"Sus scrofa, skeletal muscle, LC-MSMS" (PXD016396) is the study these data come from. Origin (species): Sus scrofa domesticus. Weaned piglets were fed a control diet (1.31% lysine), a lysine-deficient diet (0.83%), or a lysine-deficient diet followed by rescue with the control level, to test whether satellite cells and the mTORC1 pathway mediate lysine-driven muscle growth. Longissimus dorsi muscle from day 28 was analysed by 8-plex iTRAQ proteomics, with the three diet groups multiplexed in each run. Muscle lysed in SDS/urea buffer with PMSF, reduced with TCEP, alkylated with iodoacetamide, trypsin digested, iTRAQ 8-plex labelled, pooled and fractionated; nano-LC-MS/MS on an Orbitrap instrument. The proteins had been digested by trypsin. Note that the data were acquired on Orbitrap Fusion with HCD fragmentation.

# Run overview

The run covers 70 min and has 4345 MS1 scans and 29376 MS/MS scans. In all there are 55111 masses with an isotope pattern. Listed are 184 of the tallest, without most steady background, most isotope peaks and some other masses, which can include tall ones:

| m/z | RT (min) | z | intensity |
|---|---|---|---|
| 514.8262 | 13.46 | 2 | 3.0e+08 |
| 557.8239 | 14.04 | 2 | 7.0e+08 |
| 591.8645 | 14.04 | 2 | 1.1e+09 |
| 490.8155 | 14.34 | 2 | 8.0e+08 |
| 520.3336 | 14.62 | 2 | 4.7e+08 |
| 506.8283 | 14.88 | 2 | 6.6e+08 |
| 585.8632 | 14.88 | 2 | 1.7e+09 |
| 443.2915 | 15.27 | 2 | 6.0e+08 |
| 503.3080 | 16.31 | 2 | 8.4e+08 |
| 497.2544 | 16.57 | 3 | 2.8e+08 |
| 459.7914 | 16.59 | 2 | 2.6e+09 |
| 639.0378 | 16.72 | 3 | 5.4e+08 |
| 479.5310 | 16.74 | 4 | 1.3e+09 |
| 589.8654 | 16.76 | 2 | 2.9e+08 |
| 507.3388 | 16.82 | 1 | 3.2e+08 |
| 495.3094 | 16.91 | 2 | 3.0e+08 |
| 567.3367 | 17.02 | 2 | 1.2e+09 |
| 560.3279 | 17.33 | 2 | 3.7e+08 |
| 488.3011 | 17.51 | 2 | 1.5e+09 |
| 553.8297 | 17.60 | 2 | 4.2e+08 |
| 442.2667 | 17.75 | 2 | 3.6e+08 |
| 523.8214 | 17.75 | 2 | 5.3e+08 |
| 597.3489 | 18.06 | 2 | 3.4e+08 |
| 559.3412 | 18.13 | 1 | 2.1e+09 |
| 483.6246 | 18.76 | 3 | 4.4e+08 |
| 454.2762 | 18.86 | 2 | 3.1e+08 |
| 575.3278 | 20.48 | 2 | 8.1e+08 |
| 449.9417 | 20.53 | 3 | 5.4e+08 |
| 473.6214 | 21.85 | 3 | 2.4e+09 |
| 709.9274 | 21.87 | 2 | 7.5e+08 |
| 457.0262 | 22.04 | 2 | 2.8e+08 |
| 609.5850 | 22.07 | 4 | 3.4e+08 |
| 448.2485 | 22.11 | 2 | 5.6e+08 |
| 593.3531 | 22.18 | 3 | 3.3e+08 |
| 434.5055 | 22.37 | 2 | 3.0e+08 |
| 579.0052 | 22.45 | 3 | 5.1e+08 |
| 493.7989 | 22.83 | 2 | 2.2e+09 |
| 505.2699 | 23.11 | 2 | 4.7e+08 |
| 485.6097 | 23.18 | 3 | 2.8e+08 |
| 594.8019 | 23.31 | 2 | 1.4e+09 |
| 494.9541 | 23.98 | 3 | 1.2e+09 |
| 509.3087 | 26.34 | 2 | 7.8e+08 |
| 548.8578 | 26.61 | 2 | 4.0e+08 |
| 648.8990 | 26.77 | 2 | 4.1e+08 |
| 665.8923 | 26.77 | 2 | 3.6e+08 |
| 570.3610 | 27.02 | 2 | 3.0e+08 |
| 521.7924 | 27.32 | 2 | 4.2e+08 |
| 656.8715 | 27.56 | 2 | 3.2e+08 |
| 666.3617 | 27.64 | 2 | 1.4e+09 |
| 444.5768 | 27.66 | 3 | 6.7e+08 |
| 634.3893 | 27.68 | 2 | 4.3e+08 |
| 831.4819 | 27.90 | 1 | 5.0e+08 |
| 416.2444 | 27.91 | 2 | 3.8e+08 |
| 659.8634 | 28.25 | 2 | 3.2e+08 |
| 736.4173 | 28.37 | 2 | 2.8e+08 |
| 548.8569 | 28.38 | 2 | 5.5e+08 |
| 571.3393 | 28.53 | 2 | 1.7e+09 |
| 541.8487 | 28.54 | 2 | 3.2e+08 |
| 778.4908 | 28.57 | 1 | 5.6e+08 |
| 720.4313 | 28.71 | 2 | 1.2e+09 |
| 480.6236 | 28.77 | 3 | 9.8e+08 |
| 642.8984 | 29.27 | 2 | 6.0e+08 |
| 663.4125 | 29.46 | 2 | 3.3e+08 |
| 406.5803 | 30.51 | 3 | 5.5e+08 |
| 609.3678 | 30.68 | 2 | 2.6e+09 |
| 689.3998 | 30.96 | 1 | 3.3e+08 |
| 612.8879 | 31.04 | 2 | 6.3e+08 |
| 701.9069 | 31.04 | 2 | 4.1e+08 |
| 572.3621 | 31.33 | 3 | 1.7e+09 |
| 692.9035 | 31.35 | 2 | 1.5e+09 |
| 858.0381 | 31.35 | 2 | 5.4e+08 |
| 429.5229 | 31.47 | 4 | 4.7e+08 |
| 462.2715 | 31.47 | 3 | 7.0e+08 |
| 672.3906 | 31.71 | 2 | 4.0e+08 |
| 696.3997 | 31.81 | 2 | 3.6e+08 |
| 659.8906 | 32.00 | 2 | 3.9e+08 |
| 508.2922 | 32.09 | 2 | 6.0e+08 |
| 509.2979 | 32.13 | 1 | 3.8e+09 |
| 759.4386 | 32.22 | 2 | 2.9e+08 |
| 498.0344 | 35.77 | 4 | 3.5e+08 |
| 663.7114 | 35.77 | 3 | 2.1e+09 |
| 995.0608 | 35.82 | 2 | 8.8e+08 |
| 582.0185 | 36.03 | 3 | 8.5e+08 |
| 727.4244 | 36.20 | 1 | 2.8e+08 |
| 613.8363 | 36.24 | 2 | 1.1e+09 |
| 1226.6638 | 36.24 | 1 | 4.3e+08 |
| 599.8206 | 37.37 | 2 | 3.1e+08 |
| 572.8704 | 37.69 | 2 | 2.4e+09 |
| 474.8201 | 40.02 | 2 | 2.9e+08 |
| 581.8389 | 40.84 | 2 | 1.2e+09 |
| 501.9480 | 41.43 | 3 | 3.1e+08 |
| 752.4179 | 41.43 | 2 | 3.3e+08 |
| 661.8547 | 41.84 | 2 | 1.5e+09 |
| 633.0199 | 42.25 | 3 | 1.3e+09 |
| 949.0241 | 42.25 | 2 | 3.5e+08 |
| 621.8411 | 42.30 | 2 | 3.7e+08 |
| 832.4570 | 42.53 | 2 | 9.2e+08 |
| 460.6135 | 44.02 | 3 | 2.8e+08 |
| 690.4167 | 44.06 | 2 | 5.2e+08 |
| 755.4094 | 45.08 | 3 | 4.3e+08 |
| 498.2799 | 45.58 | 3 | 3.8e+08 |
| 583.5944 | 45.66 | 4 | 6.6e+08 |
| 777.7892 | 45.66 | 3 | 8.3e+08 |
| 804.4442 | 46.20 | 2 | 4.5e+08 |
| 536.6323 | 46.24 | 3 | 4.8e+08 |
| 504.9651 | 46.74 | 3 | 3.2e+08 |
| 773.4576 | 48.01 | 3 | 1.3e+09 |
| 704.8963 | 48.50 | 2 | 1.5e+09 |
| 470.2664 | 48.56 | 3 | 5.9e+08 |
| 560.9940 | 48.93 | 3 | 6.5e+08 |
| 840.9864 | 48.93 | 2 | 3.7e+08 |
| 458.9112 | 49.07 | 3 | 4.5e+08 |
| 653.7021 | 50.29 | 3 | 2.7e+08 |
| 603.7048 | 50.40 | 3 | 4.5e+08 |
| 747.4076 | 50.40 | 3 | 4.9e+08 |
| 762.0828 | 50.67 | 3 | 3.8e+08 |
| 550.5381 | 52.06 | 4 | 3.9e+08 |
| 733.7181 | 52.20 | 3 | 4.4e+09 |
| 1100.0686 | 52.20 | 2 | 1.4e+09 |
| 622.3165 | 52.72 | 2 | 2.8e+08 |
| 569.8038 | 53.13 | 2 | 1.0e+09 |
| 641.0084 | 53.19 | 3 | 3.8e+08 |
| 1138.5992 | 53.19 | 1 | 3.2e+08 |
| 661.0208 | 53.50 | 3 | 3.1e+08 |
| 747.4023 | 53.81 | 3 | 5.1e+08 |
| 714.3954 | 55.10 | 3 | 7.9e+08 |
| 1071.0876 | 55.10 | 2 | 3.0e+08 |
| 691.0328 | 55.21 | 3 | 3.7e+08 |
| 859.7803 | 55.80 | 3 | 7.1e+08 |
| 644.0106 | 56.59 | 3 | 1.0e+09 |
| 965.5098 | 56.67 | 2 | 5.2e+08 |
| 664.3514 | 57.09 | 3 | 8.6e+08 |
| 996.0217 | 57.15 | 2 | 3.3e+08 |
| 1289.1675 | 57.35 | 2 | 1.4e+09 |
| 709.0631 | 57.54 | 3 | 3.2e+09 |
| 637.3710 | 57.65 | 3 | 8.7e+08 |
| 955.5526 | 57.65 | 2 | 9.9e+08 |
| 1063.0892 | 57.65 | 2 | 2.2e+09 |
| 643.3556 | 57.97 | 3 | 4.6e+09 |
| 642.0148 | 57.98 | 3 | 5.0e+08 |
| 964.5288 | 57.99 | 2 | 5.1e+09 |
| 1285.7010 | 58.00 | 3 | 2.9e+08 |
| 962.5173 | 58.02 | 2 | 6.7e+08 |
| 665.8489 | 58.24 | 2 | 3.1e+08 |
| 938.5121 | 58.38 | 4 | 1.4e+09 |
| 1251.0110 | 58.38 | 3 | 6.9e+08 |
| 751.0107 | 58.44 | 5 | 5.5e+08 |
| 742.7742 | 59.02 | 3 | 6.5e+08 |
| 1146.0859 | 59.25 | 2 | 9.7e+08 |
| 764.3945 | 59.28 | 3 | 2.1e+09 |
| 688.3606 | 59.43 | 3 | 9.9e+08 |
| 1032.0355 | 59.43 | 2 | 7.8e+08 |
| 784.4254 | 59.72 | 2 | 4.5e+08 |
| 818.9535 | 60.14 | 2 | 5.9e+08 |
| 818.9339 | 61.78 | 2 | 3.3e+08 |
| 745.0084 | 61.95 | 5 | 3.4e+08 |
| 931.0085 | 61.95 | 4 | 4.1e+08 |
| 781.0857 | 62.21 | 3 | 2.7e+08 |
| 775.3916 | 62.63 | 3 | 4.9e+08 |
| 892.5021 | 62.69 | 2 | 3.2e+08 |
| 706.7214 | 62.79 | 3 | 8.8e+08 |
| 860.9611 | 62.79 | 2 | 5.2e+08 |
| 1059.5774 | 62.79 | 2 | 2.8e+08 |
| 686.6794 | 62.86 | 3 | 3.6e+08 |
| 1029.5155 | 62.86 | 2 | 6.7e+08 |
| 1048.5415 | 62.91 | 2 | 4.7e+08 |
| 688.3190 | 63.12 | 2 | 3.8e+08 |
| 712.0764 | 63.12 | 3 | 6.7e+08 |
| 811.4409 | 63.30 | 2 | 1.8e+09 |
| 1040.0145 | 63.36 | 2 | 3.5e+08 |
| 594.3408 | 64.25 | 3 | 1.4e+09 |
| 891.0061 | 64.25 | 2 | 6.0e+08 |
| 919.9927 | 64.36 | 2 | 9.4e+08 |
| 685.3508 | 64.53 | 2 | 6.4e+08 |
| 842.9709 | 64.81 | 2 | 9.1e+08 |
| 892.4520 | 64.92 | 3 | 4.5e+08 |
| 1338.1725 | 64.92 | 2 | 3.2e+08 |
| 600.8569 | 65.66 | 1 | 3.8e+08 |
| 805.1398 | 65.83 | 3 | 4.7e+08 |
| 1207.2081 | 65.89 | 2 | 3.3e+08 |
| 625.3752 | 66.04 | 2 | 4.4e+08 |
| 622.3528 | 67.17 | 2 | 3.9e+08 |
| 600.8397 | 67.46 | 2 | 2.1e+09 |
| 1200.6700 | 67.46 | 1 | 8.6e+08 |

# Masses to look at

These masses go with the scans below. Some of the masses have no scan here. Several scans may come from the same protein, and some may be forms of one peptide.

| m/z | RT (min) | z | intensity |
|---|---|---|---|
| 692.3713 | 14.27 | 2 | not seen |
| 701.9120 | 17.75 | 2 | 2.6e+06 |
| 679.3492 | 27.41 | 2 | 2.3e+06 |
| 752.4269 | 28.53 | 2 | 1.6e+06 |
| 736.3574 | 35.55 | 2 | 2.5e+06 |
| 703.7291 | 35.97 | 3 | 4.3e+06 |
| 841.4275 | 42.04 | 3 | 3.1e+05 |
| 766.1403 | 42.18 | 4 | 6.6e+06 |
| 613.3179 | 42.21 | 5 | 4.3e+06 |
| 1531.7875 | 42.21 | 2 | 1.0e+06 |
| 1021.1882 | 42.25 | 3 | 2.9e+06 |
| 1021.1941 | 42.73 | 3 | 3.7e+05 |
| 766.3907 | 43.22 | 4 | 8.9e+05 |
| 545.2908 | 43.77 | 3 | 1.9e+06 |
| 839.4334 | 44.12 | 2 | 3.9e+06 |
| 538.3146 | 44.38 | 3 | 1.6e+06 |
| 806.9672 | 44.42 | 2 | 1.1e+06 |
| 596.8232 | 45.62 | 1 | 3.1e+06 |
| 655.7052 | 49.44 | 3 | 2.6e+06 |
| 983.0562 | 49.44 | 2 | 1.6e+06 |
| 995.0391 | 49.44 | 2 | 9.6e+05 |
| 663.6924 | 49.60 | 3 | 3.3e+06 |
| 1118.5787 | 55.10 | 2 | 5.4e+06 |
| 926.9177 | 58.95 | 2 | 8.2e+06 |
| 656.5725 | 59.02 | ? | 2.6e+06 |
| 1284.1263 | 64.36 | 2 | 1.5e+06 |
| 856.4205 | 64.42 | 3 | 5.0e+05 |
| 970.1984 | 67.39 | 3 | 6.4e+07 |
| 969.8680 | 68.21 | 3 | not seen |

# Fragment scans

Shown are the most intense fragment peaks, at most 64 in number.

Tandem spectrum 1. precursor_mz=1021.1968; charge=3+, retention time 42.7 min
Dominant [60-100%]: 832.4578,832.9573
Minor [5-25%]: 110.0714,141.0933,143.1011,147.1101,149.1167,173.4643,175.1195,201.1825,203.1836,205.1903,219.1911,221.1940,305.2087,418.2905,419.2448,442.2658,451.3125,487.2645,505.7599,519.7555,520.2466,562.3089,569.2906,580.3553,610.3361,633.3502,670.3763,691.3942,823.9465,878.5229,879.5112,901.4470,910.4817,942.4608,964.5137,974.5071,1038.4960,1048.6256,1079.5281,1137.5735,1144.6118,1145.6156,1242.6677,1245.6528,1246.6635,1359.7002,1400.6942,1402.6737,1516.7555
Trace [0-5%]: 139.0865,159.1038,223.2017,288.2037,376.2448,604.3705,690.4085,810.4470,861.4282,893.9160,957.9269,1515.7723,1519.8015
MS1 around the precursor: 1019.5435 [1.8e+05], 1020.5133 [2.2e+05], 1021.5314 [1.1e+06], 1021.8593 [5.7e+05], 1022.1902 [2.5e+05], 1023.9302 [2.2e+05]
Interpretation: [iTRAQ8plex]-HIDC[Carbamidomethyl]AHVYQNENEVGLGLQEK[iTRAQ8plex]
Reliability: 0.99
Not ruled out: none
Source protein: Aldo-keto reductase family 1 member B1 (AKR1B1, P80276)
Assignments: 110.0714 = imm. H; 305.2087 = tag ion; 442.2658 = b1; 451.3125 = y1; 519.7555 = b6++; 569.2906 = b7++; 580.3553 = y2; 670.3763 = b3; 690.4085 = y3-H2O; 691.3942 = y3-NH3; 878.5229 = y5; 901.4470 = b5; 957.9269 = b13++; 1038.4960 = b6; 1048.6256 = y7; 1137.5735 = b7; 1519.8015 = y11

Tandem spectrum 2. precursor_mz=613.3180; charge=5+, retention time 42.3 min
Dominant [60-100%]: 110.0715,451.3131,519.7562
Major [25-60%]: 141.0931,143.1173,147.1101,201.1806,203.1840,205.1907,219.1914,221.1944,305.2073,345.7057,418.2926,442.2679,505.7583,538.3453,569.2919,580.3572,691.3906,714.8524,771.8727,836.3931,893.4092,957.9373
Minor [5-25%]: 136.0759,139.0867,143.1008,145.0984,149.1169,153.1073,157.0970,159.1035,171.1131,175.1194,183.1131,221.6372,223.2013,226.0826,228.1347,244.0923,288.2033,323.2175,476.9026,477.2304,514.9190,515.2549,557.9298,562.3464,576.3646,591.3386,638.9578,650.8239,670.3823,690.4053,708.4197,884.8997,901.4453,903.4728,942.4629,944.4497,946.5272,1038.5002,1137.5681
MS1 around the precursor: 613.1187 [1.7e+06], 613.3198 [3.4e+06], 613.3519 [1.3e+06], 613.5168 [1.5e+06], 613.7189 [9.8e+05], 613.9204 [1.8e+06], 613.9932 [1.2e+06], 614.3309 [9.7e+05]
Interpretation: [iTRAQ8plex]-HIDC[Carbamidomethyl]AHVYQNENEVGLGLQEK[iTRAQ8plex] picked at isotope +1
Reliability: 0.99
Not ruled out: none
Source protein: Aldo-keto reductase family 1 member B1 (AKR1B1, P80276)
Assignments: 110.0715 = imm. H; 136.0759 = imm. Y; 143.1173 = internal GL-CO; 157.0970 = internal VG; 171.1131 = internal GL; 221.6372 = b1++; 226.0826 = internal NE-H2O; 228.1347 = internal GLG; 244.0923 = internal NE; 345.7057 = y3-H2O++; 442.2679 = b1; 451.3131 = y1; 476.9026 = b9+++; 514.9190 = b10+++; 515.2549 = b10+++ isotope; 519.7562 = b6++; 557.9298 = b11+++; 562.3464 = y2-H2O; 569.2919 = b7++; 580.3572 = y2; 638.9578 = b13+++; 650.8239 = b8++; 670.3823 = b3; 690.4053 = y3-H2O; 691.3906 = y3-NH3; 708.4197 = y3; 714.8524 = b9++; 771.8727 = b10++; 836.3931 = b11++; 884.8997 = b12-NH3++; 893.4092 = b12++; 901.4453 = b5; 957.9373 = b13++; 1038.5002 = b6; 1137.5681 = b7

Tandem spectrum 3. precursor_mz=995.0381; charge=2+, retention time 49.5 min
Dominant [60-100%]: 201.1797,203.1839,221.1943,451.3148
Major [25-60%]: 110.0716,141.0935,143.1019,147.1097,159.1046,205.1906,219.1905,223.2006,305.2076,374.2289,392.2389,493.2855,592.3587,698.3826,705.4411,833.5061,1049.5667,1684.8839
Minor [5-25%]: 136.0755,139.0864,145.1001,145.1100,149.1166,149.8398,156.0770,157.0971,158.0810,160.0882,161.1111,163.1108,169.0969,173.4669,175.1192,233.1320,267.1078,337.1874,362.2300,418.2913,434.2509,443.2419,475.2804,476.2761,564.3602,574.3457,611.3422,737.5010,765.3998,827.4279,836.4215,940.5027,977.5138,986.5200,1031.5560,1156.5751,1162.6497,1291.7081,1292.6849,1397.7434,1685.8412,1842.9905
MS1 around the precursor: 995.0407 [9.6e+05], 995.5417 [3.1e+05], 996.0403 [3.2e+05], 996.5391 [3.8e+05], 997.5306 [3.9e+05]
Interpretation: [iTRAQ8plex]-STVLQSELESC[Carbamidomethyl]K[iTRAQ8plex]
Reliability: 0.99
Not ruled out: none
Source protein: Geranylgeranyl transferase type-2 subunit alpha (RABGGTA, A5A779)
Assignments: 392.2389 = b1; 451.3148 = y1; 475.2804 = b2-H2O; 493.2855 = b2; 564.3602 = a3; 574.3457 = b3-H2O; 592.3587 = b3; 611.3422 = y2; 698.3826 = y3; 705.4411 = b4; 827.4279 = y4; 833.5061 = b5; 940.5027 = y5; 986.5200 = precursor-NH3++; 1031.5560 = b7-H2O; 1049.5667 = b7; 1156.5751 = y7; 1162.6497 = b8; 1291.7081 = b9; 1397.7434 = y9

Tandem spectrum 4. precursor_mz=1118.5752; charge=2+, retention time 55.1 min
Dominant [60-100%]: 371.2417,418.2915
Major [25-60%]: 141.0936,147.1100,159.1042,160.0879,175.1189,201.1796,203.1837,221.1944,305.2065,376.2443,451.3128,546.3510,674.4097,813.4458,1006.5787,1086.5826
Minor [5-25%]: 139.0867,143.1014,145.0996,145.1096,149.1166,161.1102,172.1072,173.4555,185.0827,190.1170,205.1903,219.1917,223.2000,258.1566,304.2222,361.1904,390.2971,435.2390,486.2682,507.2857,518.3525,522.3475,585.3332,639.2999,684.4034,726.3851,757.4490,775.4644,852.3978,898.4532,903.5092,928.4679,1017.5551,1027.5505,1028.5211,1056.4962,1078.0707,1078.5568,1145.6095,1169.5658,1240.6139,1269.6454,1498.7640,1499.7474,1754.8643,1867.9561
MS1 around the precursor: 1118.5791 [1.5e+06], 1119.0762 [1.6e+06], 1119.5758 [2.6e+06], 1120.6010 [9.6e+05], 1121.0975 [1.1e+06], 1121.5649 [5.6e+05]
Interpretation: [iTRAQ8plex]-LQQTQNQVDEVVDIM[Oxidation]R
Reliability: 0.99
Not ruled out: none
Source protein: Vesicle associated membrane protein 3 (VAMP3, A0A287BEC7)
Assignments: 175.1189 = y1; 258.1566 = y2-CH4SO; 390.2971 = a1; 418.2915 = b1; 435.2390 = y3; 518.3525 = a2; 546.3510 = b2; 585.3332 = y5-CH4SO; 674.4097 = b3; 684.4034 = y6-CH4SO; 757.4490 = b4-H2O; 775.4644 = b4; 813.4458 = y7-CH4SO; 903.5092 = b5; 928.4679 = y8-CH4SO; 1017.5551 = b6; 1145.6095 = b7; 1754.8643 = y15-CH4SO

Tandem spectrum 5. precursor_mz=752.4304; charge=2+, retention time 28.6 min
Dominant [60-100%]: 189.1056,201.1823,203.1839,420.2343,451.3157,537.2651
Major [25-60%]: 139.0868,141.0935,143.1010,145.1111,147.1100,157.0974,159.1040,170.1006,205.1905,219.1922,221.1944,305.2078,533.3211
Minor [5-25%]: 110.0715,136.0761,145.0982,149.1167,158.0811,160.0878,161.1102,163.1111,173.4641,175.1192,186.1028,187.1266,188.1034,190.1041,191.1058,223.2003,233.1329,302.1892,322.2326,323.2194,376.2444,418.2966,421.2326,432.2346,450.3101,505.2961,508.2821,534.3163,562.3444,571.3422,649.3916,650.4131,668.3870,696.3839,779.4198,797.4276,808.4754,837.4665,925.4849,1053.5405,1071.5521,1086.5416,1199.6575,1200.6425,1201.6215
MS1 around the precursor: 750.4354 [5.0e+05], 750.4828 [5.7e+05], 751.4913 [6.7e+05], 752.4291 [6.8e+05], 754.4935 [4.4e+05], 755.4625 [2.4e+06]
Interpretation: [iTRAQ8plex]-DLYTQQK[iTRAQ8plex]
Reliability: 0.99
Not ruled out: none
Source protein: Protein LZIC (A0A8D0IYZ7)
Assignments: 136.0761 = imm. Y; 305.2078 = tag ion; 420.2343 = b1; 451.3157 = y1; 533.3211 = b2; 562.3444 = y2-NH3; 668.3870 = a3; 696.3839 = b3; 779.4198 = b4-H2O; 797.4276 = b4; 808.4754 = y4; 925.4849 = b5; 1053.5405 = b6

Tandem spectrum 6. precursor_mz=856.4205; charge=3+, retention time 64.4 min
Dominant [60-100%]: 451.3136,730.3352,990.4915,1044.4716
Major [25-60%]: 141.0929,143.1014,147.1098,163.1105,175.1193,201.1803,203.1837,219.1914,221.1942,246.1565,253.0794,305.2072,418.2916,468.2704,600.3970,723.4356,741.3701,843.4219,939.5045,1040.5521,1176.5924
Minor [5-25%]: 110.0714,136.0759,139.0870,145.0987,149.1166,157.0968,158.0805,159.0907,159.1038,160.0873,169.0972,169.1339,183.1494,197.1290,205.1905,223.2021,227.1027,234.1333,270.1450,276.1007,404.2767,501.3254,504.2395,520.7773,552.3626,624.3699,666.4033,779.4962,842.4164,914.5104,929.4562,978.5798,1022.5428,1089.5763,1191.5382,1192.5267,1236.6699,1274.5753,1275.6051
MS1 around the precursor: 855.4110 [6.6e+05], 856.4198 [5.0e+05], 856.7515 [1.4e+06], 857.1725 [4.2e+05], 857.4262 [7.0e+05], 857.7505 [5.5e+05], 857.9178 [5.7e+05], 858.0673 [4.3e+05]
Interpretation: [iTRAQ8plex]-YGSETSDFTVSVFIPEEEAR
Reliability: 0.99
Not ruled out: none
Source protein: Myomesin-1 (MYOM1, A0A480KXA1)
Assignments: 136.0759 = imm. Y; 175.1193 = y1; 246.1565 = y2; 468.2704 = b1; 504.2395 = y4; 730.3352 = y6; 741.3701 = b4; 842.4164 = b5; 843.4219 = y7; 929.4562 = b6; 990.4915 = y8; 1044.4716 = b7; 1089.5763 = y9; 1176.5924 = y10; 1191.5382 = b8; 1274.5753 = b9-H2O

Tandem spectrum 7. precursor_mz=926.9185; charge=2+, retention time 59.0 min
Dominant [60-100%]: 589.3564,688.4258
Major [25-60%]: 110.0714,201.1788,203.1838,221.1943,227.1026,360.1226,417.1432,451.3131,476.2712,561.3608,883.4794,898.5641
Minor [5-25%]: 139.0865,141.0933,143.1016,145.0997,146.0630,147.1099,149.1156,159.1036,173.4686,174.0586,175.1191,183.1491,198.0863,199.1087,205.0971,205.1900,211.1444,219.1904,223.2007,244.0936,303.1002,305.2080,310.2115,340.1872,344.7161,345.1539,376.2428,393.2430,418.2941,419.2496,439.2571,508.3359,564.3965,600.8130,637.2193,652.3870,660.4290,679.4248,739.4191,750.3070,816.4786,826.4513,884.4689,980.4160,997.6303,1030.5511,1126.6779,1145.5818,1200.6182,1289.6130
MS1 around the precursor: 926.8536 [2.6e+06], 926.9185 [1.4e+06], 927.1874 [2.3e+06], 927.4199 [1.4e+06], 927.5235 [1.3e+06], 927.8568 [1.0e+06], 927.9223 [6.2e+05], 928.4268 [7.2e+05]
Interpretation: [Acetyl]-MEGGFGSDFGSSGSGK[iTRAQ8plex]
Reliability: 0.99
Not ruled out: none
Source protein: Translocase of inner mitochondrial membrane 13 (TIMM13, A0A4X1VTJ6)
Assignments: 146.0630 = a1; 174.0586 = b1; 244.0936 = internal EGG; 303.1002 = b2; 360.1226 = b3; 417.1432 = b4; 451.3131 = y1; 508.3359 = y2; 652.3870 = y4; 739.4191 = y5; 826.4513 = y6; 883.4794 = y7; 1030.5511 = y8; 1145.5818 = y9; 1289.6130 = y11

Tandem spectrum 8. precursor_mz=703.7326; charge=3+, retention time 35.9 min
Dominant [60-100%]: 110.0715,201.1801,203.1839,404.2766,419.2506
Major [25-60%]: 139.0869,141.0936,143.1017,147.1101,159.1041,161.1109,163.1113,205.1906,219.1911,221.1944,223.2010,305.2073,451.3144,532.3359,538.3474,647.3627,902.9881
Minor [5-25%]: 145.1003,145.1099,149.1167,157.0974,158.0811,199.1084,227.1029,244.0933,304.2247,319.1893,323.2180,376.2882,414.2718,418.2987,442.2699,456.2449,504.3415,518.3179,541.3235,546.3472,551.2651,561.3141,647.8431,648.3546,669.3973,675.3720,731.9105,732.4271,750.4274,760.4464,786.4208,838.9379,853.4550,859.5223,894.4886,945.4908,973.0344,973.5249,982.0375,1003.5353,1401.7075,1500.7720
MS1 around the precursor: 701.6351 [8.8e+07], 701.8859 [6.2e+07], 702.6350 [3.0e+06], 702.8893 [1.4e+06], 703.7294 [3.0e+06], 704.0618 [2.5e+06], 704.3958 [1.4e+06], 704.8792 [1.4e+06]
Interpretation: [iTRAQ8plex]-VNEIVETNRPDSK[iTRAQ8plex]
Reliability: 0.99
Not ruled out: none
Source protein: 26S proteasome non-ATPase regulatory subunit 6 (A0A8D0WYR5)
Assignments: 376.2882 = a1; 404.2766 = b1; 451.3144 = y1; 456.2449 = internal NEIV; 518.3179 = b2; 538.3474 = y2; 561.3141 = y7++; 647.3627 = b3; 675.3720 = y9++; 731.9105 = y10++; 732.4271 = y4-H2O; 750.4274 = y4; 760.4464 = b4; 786.4208 = b11++; 853.4550 = y12++; 859.5223 = b5; 1003.5353 = y6-NH3

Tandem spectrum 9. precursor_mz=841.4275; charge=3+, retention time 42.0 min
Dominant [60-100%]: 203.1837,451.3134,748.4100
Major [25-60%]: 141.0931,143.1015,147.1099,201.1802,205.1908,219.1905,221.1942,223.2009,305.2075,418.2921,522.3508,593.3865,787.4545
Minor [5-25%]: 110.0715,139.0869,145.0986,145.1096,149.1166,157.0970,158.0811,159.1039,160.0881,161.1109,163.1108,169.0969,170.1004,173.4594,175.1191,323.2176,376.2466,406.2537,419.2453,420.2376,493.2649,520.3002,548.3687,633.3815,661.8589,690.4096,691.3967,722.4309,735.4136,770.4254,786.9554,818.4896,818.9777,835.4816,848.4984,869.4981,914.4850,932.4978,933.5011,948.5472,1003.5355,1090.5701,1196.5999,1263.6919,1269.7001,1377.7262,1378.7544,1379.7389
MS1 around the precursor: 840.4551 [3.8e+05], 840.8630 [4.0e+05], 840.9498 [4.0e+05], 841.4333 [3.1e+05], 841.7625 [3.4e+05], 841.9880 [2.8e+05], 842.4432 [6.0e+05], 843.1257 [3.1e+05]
Interpretation: [iTRAQ8plex]-NTLDPSASSSGSSSAFEAAK[iTRAQ8plex]
Reliability: 0.99
Not ruled out: none
Source protein: NEDD4-like E3 ubiquitin-protein ligase WWP1 (WWP1, A0A8D1K015)
Assignments: 419.2453 = b1; 451.3134 = y1; 520.3002 = b2; 522.3508 = y2; 593.3865 = y3; 633.3815 = b3; 722.4309 = y4; 748.4100 = b4; 869.4981 = y5; 914.4850 = b6-H2O; 932.4978 = b6; 933.5011 = b6 isotope; 1003.5355 = b7; 1090.5701 = b8

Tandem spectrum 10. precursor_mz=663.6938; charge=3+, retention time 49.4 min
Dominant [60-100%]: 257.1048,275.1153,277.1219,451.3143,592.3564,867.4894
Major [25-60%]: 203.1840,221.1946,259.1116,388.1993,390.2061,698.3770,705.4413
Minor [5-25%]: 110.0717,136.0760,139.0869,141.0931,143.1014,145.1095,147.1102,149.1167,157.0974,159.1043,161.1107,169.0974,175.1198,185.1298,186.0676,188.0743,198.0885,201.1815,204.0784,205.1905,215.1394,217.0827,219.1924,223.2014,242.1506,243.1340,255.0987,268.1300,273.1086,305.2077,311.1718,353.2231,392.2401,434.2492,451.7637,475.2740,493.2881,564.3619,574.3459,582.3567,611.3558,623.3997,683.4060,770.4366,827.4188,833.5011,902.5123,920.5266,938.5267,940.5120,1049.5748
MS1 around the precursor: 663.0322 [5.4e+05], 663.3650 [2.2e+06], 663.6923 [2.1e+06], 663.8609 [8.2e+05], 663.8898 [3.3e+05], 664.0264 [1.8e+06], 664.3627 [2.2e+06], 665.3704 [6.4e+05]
Same neutral mass as scan 3, in a different charge state and at about the same time. The peaks in common include that scan's b4, b5, b7, y1, y2, y3, y4 and y5.
Interpretation: [iTRAQ8plex]-STVLQSELESC[Carbamidomethyl]K[iTRAQ8plex]
Reliability: 0.99
Not ruled out: none
Source protein: Geranylgeranyl transferase type-2 subunit alpha (RABGGTA, A5A779)
Assignments: 392.2401 = b1; 451.3143 = y1; 475.2740 = b2-H2O; 493.2881 = b2; 564.3619 = a3; 574.3459 = b3-H2O; 592.3564 = b3; 611.3558 = y2; 698.3770 = y3; 705.4413 = b4; 827.4188 = y4; 833.5011 = b5; 902.5123 = b6-H2O; 920.5266 = b6; 940.5120 = y5; 1049.5748 = b7

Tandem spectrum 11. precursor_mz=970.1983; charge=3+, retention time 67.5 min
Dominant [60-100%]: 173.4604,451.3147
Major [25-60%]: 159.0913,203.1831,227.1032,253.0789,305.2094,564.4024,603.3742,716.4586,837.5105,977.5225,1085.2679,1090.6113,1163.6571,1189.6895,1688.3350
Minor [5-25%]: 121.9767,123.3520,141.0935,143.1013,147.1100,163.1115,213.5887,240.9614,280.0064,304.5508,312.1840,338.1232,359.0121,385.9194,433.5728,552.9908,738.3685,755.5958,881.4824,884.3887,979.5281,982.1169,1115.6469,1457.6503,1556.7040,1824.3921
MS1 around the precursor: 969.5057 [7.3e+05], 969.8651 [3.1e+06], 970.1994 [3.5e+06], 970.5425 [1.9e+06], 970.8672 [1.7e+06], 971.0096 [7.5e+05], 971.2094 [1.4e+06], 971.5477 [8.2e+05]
Interpretation: [iTRAQ8plex]-ALNLTC[Carbamidomethyl]IVWGDPTPEVSWLK[iTRAQ8plex] picked at isotope +1
Reliability: 0.90
Not ruled out: none
Source protein: Myomesin-1 (MYOM1, A0A480KXA1)
Assignments: 159.0913 = imm. W; 305.2094 = tag ion; 451.3147 = y1; 564.4024 = y2; 603.3742 = b3; 716.4586 = b4; 837.5105 = y4; 977.5225 = b6; 1090.6113 = b7; 1189.6895 = b8

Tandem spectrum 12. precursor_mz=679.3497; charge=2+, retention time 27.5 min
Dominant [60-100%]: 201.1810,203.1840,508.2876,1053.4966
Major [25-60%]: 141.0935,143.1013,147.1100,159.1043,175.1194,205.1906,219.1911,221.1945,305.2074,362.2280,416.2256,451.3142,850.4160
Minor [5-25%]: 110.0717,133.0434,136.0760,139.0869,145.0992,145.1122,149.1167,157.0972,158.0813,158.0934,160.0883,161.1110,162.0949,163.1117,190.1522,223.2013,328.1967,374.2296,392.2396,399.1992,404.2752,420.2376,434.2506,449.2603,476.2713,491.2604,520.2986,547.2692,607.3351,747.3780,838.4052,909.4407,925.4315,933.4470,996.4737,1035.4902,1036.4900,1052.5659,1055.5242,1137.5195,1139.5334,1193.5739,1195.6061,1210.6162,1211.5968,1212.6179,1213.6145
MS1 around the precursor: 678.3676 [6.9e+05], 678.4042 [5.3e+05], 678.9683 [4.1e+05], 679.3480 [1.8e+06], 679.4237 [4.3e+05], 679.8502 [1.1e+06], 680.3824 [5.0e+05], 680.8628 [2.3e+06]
Interpretation: [iTRAQ8plex]-GSAGGTDYGLR
Reliability: 0.99
Not ruled out: none
Source protein: Unc-45 myosin chaperone B (A0A8D1GAF6)
Assignments: 136.0760 = imm. Y; 158.0934 = y1-NH3; 175.1194 = y1; 328.1967 = y3-NH3; 362.2280 = b1; 449.2603 = b2; 491.2604 = y4-NH3; 508.2876 = y4; 520.2986 = b3; 838.4052 = y8; 850.4160 = b7; 909.4407 = y9; 996.4737 = y10

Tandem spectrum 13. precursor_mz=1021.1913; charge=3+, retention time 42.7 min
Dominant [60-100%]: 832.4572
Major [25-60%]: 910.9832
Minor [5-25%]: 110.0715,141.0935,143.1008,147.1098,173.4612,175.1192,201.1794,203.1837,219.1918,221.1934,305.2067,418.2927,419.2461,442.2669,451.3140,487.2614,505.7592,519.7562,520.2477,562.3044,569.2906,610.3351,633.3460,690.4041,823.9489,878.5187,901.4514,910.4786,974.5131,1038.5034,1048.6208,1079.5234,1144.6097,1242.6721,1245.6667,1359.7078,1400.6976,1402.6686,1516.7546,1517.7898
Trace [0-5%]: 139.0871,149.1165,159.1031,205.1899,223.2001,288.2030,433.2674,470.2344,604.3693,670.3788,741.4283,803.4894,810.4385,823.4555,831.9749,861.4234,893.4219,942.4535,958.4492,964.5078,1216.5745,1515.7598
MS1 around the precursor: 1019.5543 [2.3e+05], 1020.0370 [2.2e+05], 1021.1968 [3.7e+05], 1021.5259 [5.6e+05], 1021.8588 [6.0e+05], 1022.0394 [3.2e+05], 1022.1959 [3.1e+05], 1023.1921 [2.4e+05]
The same precursor as scan 1 and at about the same time. The peaks in common include that scan's b3, b5, b6, b6++, b7++, y1, y5 and y7.
Interpretation: [iTRAQ8plex]-HIDC[Carbamidomethyl]AHVYQNENEVGLGLQEK[iTRAQ8plex]
Reliability: 0.90
Not ruled out: none
Source protein: Aldo-keto reductase family 1 member B1 (AKR1B1, P80276)
Assignments: 110.0715 = imm. H; 442.2669 = b1; 451.3140 = y1; 519.7562 = b6++; 569.2906 = b7++; 670.3788 = b3; 690.4041 = y3-H2O; 803.4894 = y4-H2O; 878.5187 = y5; 893.4219 = b12++; 901.4514 = b5; 1038.5034 = b6; 1048.6208 = y7

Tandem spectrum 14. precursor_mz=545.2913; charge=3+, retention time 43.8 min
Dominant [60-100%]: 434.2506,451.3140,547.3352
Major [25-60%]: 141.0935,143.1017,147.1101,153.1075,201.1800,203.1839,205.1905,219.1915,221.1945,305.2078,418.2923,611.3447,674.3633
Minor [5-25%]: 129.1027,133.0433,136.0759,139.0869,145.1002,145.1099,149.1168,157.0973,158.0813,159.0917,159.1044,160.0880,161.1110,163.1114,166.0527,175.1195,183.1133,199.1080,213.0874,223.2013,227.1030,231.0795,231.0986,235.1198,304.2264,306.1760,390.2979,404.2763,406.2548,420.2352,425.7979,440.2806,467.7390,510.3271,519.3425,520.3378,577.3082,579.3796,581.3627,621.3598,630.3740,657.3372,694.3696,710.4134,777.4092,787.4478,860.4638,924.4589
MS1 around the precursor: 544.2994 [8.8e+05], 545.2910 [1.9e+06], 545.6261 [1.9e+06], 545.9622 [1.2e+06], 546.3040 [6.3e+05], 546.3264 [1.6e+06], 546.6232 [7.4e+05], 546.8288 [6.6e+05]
Interpretation: [iTRAQ8plex]-ELM[Oxidation]TEVC[Carbamidomethyl]K[iTRAQ8plex]
Reliability: 0.99
Not ruled out: none
Source protein: Myomesin-1 (MYOM1, A0A480KXA1)
Assignments: 133.0433 = imm. C(cam); 305.2078 = tag ion; 306.1760 = y2++; 406.2548 = a1; 420.2352 = y4++; 434.2506 = b1; 451.3140 = y1; 519.3425 = a2; 547.3352 = b2; 611.3447 = y2; 630.3740 = b3-CH4SO; 694.3696 = b3; 710.4134 = y3; 777.4092 = b4-H2O; 860.4638 = b5-CH4SO; 924.4589 = b5

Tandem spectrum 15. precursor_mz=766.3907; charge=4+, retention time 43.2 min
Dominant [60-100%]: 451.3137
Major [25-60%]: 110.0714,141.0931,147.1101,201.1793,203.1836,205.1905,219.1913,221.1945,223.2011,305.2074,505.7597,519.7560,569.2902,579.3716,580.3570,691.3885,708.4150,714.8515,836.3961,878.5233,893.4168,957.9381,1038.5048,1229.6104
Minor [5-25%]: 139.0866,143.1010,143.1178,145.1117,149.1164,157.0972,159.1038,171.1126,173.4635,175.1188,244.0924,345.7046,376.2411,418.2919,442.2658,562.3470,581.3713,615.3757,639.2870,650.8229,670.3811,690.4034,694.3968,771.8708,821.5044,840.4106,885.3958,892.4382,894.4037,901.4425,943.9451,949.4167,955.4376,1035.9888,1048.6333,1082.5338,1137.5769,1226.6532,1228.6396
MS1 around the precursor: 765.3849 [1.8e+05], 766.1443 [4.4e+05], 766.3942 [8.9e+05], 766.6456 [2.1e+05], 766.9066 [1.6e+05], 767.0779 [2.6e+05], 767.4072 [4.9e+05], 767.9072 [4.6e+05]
Interpretation: [iTRAQ8plex]-HIDC[Carbamidomethyl]AHVYQNENEVGLGLQEK[iTRAQ8plex] picked at isotope +1
Reliability: 0.99
Not ruled out: none
Source protein: Aldo-keto reductase family 1 member B1 (AKR1B1, P80276)
Assignments: 110.0714 = imm. H; 143.1178 = internal GL-CO; 157.0972 = internal VG; 171.1126 = internal GL; 244.0924 = internal NE; 345.7046 = y3-H2O++; 442.2658 = b1; 451.3137 = y1; 519.7560 = b6++; 562.3470 = y2-H2O; 569.2902 = b7++; 580.3570 = y2; 650.8229 = b8++; 670.3811 = b3; 690.4034 = y3-H2O; 691.3885 = y3-NH3; 708.4150 = y3; 714.8515 = b9++; 771.8708 = b10++; 821.5044 = y4; 836.3961 = b11++; 878.5233 = y5; 893.4168 = b12++; 901.4425 = b5; 949.4167 = b13-NH3++; 957.9381 = b13++; 1035.9888 = b15++; 1038.5048 = b6; 1048.6333 = y7; 1137.5769 = b7

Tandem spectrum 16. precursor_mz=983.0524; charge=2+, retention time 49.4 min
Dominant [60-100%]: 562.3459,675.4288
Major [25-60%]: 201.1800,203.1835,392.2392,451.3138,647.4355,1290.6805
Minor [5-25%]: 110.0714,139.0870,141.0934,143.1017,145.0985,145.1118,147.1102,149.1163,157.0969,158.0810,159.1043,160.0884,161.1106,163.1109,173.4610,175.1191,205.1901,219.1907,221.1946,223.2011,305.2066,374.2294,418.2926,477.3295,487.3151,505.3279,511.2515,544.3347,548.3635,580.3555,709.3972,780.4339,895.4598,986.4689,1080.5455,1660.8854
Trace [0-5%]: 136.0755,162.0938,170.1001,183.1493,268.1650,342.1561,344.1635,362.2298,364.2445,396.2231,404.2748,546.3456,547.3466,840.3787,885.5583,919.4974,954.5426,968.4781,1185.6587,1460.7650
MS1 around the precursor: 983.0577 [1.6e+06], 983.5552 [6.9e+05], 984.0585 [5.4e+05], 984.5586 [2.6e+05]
Interpretation: [iTRAQ8plex]-SLGIPLGQDAEEK[iTRAQ8plex]
Reliability: 0.99
Not ruled out: none
Source protein: Mitochondrial adenyl nucleotide antiporter SLC25A24 (SLC25A24, F6Q4L6)
Assignments: 268.1650 = internal GIP; 364.2445 = a1; 392.2392 = b1; 396.2231 = internal PLGQ; 451.3138 = y1; 477.3295 = a2; 487.3151 = b2-H2O; 505.3279 = b2; 544.3347 = b3-H2O; 562.3459 = b3; 580.3555 = y2; 647.4355 = a4; 675.4288 = b4; 709.3972 = y3; 780.4339 = y4; 885.5583 = b6; 895.4598 = y5; 1080.5455 = y7; 1185.6587 = b9; 1290.6805 = y9; 1460.7650 = y11

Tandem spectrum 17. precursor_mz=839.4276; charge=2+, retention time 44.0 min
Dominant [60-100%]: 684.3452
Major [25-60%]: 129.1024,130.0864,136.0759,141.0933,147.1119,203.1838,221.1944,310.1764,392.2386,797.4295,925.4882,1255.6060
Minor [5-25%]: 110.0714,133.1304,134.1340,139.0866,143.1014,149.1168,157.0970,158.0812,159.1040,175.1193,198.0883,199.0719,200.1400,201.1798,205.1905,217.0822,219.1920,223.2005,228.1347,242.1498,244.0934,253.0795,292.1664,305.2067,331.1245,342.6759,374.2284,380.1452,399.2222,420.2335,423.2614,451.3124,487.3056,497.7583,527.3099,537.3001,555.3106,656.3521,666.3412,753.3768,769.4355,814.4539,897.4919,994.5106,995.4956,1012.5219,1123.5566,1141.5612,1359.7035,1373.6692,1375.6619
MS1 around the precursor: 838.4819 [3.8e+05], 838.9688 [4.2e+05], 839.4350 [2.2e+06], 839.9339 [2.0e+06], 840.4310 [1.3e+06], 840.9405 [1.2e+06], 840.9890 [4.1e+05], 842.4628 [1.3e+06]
Interpretation: no reliable match

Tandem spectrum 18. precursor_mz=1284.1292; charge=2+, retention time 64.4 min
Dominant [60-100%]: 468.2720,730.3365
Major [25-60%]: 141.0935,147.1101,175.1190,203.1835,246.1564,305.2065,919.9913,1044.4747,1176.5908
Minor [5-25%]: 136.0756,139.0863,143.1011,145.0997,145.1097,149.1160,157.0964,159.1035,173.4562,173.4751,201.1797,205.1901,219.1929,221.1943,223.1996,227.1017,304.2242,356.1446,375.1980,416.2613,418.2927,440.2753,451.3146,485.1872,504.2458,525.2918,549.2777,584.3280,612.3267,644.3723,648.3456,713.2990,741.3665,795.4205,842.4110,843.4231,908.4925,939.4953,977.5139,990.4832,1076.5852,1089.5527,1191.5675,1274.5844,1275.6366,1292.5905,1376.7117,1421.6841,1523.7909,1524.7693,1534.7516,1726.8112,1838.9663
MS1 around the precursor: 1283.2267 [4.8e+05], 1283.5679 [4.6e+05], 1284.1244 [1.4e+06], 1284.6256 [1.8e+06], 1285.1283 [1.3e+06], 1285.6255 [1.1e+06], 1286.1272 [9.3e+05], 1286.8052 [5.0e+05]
The same neutral mass as scan 6, in a different charge state and at about the same time. Shared peaks include scan 6's y1, y2, y4, y6, y7, y8, y9 and y10.
Interpretation: [iTRAQ8plex]-YGSETSDFTVSVFIPEEEAR
Reliability: 0.99
Not ruled out: none
Source protein: Myomesin-1 (MYOM1, A0A480KXA1)
Assignments: 136.0756 = imm. Y; 175.1190 = y1; 227.1017 = internal PE; 246.1564 = y2; 356.1446 = internal PEE; 375.1980 = y3; 440.2753 = a1; 468.2720 = b1; 485.1872 = internal PEEE; 504.2458 = y4; 525.2918 = b2; 584.3280 = a3; 612.3267 = b3; 713.2990 = y6-NH3; 730.3365 = y6; 741.3665 = b4; 842.4110 = b5; 843.4231 = y7; 990.4832 = y8; 1044.4747 = b7; 1089.5527 = y9; 1176.5908 = y10; 1191.5675 = b8; 1274.5844 = b9-H2O; 1275.6366 = y11; 1292.5905 = b9; 1376.7117 = y12; 1523.7909 = y13

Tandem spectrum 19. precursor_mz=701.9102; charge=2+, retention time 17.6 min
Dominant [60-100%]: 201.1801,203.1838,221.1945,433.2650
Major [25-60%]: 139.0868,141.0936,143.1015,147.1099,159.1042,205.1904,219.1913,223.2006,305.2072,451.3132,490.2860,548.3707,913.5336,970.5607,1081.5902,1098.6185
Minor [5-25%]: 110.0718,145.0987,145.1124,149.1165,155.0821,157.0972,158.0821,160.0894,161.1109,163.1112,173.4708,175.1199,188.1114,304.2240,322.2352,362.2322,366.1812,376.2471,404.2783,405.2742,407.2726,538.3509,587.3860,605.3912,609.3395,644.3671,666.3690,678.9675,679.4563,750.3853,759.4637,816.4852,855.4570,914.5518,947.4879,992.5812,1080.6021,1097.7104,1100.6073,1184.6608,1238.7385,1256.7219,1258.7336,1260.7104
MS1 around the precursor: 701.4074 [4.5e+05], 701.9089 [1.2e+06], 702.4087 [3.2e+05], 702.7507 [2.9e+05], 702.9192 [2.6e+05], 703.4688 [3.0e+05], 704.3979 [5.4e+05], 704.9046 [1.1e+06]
Interpretation: [iTRAQ8plex]-QGPGPGGPK[iTRAQ8plex]
Reliability: 0.99
Not ruled out: none
Source protein: RRM domain-containing protein (A0A8D0NKF7)
Assignments: 405.2742 = a1; 433.2650 = b1; 451.3132 = y1; 490.2860 = b2; 548.3707 = y2; 605.3912 = y3; 644.3671 = b4; 759.4637 = y5; 816.4852 = y6; 855.4570 = b7; 913.5336 = y7; 970.5607 = y8

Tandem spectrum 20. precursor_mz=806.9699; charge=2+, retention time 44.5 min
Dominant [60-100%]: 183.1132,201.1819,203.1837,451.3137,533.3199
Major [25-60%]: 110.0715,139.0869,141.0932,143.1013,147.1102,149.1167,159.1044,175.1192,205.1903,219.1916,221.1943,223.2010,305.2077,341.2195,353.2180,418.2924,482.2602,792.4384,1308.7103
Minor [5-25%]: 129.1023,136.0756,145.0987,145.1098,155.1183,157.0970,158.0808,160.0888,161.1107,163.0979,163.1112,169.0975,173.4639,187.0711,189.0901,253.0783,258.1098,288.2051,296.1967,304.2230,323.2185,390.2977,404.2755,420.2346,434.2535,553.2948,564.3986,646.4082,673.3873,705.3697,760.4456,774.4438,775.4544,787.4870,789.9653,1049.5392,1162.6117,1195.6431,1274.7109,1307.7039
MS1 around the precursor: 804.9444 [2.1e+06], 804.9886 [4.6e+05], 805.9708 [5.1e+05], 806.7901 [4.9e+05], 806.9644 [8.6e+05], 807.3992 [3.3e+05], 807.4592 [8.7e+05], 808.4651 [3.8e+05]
Interpretation: [iTRAQ8plex]-IDINSSDIK[iTRAQ8plex]
Reliability: 0.99
Not ruled out: none
Source protein: Unc-45 myosin chaperone B (A0A8D1GAF6)
Assignments: 390.2977 = a1; 418.2924 = b1; 451.3137 = y1; 533.3199 = b2; 564.3986 = y2; 646.4082 = b3; 760.4456 = b4; 1049.5392 = b7; 1162.6117 = b8; 1195.6431 = y8

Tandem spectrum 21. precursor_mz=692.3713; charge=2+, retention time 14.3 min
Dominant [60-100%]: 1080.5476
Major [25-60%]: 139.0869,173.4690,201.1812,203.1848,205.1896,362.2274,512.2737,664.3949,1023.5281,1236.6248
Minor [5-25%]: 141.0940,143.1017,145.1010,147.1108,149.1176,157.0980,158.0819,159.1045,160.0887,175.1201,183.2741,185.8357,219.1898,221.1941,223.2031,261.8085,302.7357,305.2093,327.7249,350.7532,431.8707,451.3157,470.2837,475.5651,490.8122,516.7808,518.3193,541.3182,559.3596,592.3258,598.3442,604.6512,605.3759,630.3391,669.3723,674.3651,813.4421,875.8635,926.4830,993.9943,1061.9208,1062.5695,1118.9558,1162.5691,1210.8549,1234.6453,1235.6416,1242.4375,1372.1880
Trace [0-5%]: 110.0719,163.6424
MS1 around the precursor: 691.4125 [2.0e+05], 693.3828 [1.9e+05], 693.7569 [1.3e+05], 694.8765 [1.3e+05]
Interpretation: unassigned

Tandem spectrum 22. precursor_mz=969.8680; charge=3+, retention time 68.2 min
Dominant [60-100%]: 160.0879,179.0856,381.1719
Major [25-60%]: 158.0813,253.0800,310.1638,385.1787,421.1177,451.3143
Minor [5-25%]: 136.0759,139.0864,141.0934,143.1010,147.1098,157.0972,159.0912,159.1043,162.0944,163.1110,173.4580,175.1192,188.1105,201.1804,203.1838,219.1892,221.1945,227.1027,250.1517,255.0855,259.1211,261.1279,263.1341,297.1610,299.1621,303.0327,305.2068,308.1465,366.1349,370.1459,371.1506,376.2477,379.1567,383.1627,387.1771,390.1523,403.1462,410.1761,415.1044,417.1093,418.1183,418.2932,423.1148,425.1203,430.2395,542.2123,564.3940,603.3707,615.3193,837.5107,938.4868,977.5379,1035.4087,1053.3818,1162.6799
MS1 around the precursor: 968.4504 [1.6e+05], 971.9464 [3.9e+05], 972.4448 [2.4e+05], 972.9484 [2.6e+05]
Interpretation: [iTRAQ8plex]-ALNLTC[Carbamidomethyl]IVWGDPTPEVSWLK[iTRAQ8plex]
Reliability: 0.90
Not ruled out: none
Source protein: Myomesin-1 (MYOM1, A0A480KXA1)
Assignments: 159.0912 = imm. W; 376.2477 = b1; 451.3143 = y1; 564.3940 = y2; 603.3707 = b3; 837.5107 = y4; 977.5379 = b6; 1162.6799 = y7

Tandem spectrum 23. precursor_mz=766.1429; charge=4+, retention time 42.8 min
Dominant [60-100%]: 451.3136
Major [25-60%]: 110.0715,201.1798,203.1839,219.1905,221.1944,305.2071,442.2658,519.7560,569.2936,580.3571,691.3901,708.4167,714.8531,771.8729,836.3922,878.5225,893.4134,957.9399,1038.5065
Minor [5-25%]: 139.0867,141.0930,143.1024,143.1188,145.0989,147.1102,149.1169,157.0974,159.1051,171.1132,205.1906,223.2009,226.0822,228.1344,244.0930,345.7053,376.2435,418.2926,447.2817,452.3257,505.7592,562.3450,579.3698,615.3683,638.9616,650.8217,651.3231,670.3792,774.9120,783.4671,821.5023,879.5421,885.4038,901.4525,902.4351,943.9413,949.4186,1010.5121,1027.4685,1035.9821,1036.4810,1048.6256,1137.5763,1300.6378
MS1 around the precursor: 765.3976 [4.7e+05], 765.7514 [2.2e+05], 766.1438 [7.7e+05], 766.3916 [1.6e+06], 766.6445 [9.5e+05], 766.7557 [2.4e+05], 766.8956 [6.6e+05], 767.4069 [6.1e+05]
Same neutral mass as scan 13, in a different charge state and at about the same time. Shared peaks include that scan's b5, b6, b6++, b7++, b12++, y1, y5 and y7.
Interpretation: [iTRAQ8plex]-HIDC[Carbamidomethyl]AHVYQNENEVGLGLQEK[iTRAQ8plex]
Reliability: 0.99
Not ruled out: none
Source protein: Aldo-keto reductase family 1 member B1 (AKR1B1, P80276)
Assignments: 110.0715 = imm. H; 143.1188 = internal GL-CO; 157.0974 = internal VG; 171.1132 = internal GL; 226.0822 = internal NE-H2O; 228.1344 = internal GLG; 244.0930 = internal NE; 345.7053 = y3-H2O++; 442.2658 = b1; 451.3136 = y1; 519.7560 = b6++; 562.3450 = y2-H2O; 569.2936 = b7++; 580.3571 = y2; 638.9616 = b13+++; 650.8217 = b8++; 651.3231 = b8++ isotope; 670.3792 = b3; 691.3901 = y3-NH3; 708.4167 = y3; 714.8531 = b9++; 771.8729 = b10++; 821.5023 = y4; 836.3922 = b11++; 878.5225 = y5; 893.4134 = b12++; 901.4525 = b5; 949.4186 = b13-NH3++; 957.9399 = b13++; 1010.5121 = a6; 1027.4685 = b15-NH3++; 1035.9821 = b15++; 1036.4810 = b15++ isotope; 1038.5065 = b6; 1048.6256 = y7; 1137.5763 = b7; 1300.6378 = b8

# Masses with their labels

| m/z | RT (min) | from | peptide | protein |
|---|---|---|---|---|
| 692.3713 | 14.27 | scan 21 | no label | - |
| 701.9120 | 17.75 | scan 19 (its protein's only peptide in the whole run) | [iTRAQ8plex]-QGPGPGGPK[iTRAQ8plex] | RRM domain-containing protein (A0A8D0NKF7) (rests on one peptide) |
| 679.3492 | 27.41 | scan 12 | [iTRAQ8plex]-GSAGGTDYGLR | Unc-45 myosin chaperone B (A0A8D1GAF6) |
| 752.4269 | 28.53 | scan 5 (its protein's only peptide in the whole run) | [iTRAQ8plex]-DLYTQQK[iTRAQ8plex] | Protein LZIC (A0A8D0IYZ7) (rests on one peptide) |
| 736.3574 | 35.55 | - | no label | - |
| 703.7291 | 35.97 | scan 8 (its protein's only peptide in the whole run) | [iTRAQ8plex]-VNEIVETNRPDSK[iTRAQ8plex] | 26S proteasome non-ATPase regulatory subunit 6 (A0A8D0WYR5) (rests on one peptide) |
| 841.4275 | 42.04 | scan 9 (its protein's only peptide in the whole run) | [iTRAQ8plex]-NTLDPSASSSGSSSAFEAAK[iTRAQ8plex] | WWP1 (rests on one peptide) |
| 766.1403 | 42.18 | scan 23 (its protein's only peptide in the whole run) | [iTRAQ8plex]-HIDC[Carbamidomethyl]AHVYQNENEVGLGLQEK[iTRAQ8plex] | AKR1B1 (rests on one peptide) |
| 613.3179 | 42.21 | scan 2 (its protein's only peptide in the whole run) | [iTRAQ8plex]-HIDC[Carbamidomethyl]AHVYQNENEVGLGLQEK[iTRAQ8plex] picked at isotope +1 | AKR1B1 (rests on one peptide) |
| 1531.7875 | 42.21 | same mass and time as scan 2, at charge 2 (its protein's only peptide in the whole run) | [iTRAQ8plex]-HIDC[Carbamidomethyl]AHVYQNENEVGLGLQEK[iTRAQ8plex] picked at isotope +1 | AKR1B1 (rests on one peptide) |
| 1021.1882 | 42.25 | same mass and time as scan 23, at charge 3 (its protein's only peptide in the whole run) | [iTRAQ8plex]-HIDC[Carbamidomethyl]AHVYQNENEVGLGLQEK[iTRAQ8plex] | AKR1B1 (rests on one peptide) |
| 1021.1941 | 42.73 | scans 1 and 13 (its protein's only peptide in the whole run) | [iTRAQ8plex]-HIDC[Carbamidomethyl]AHVYQNENEVGLGLQEK[iTRAQ8plex] | AKR1B1 (rests on one peptide) |
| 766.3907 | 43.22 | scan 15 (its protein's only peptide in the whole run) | [iTRAQ8plex]-HIDC[Carbamidomethyl]AHVYQNENEVGLGLQEK[iTRAQ8plex] picked at isotope +1 | AKR1B1 (rests on one peptide) |
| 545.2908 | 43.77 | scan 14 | [iTRAQ8plex]-ELM[Oxidation]TEVC[Carbamidomethyl]K[iTRAQ8plex] | MYOM1 |
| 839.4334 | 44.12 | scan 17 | no label | - |
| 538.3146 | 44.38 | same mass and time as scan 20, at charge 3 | [iTRAQ8plex]-IDINSSDIK[iTRAQ8plex] | Unc-45 myosin chaperone B (A0A8D1GAF6) |
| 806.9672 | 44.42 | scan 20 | [iTRAQ8plex]-IDINSSDIK[iTRAQ8plex] | Unc-45 myosin chaperone B (A0A8D1GAF6) |
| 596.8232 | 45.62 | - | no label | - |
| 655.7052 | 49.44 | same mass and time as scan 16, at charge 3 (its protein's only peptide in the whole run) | [iTRAQ8plex]-SLGIPLGQDAEEK[iTRAQ8plex] | SLC25A24 (rests on one peptide) |
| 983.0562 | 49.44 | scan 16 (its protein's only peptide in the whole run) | [iTRAQ8plex]-SLGIPLGQDAEEK[iTRAQ8plex] | SLC25A24 (rests on one peptide) |
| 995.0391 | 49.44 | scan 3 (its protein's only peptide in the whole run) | [iTRAQ8plex]-STVLQSELESC[Carbamidomethyl]K[iTRAQ8plex] | RABGGTA (rests on one peptide) |
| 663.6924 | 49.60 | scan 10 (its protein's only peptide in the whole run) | [iTRAQ8plex]-STVLQSELESC[Carbamidomethyl]K[iTRAQ8plex] | RABGGTA (rests on one peptide) |
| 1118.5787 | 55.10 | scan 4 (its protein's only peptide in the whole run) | [iTRAQ8plex]-LQQTQNQVDEVVDIM[Oxidation]R | VAMP3 (rests on one peptide) |
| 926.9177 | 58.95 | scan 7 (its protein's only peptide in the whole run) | [Acetyl]-MEGGFGSDFGSSGSGK[iTRAQ8plex] | TIMM13 (rests on one peptide) |
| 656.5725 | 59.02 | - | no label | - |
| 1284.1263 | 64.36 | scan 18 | [iTRAQ8plex]-YGSETSDFTVSVFIPEEEAR | MYOM1 |
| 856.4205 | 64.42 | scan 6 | [iTRAQ8plex]-YGSETSDFTVSVFIPEEEAR | MYOM1 |
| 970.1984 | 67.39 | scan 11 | [iTRAQ8plex]-ALNLTC[Carbamidomethyl]IVWGDPTPEVSWLK[iTRAQ8plex] picked at isotope +1 | MYOM1 |
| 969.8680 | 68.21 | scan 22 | [iTRAQ8plex]-ALNLTC[Carbamidomethyl]IVWGDPTPEVSWLK[iTRAQ8plex] | MYOM1 |

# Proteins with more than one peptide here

- Scans 6, 11, 14, 18 and 22: 3 peptides of Myomesin-1 (MYOM1, A0A480KXA1). These scans cover residues 1418-1425, 1557-1576 and 1620-1639 of its 1656 residues.
- Scans 12 and 20: 2 peptides of Unc-45 myosin chaperone B (A0A8D1GAF6). These scans cover residues 70-78 and 490-500 of its 955 residues.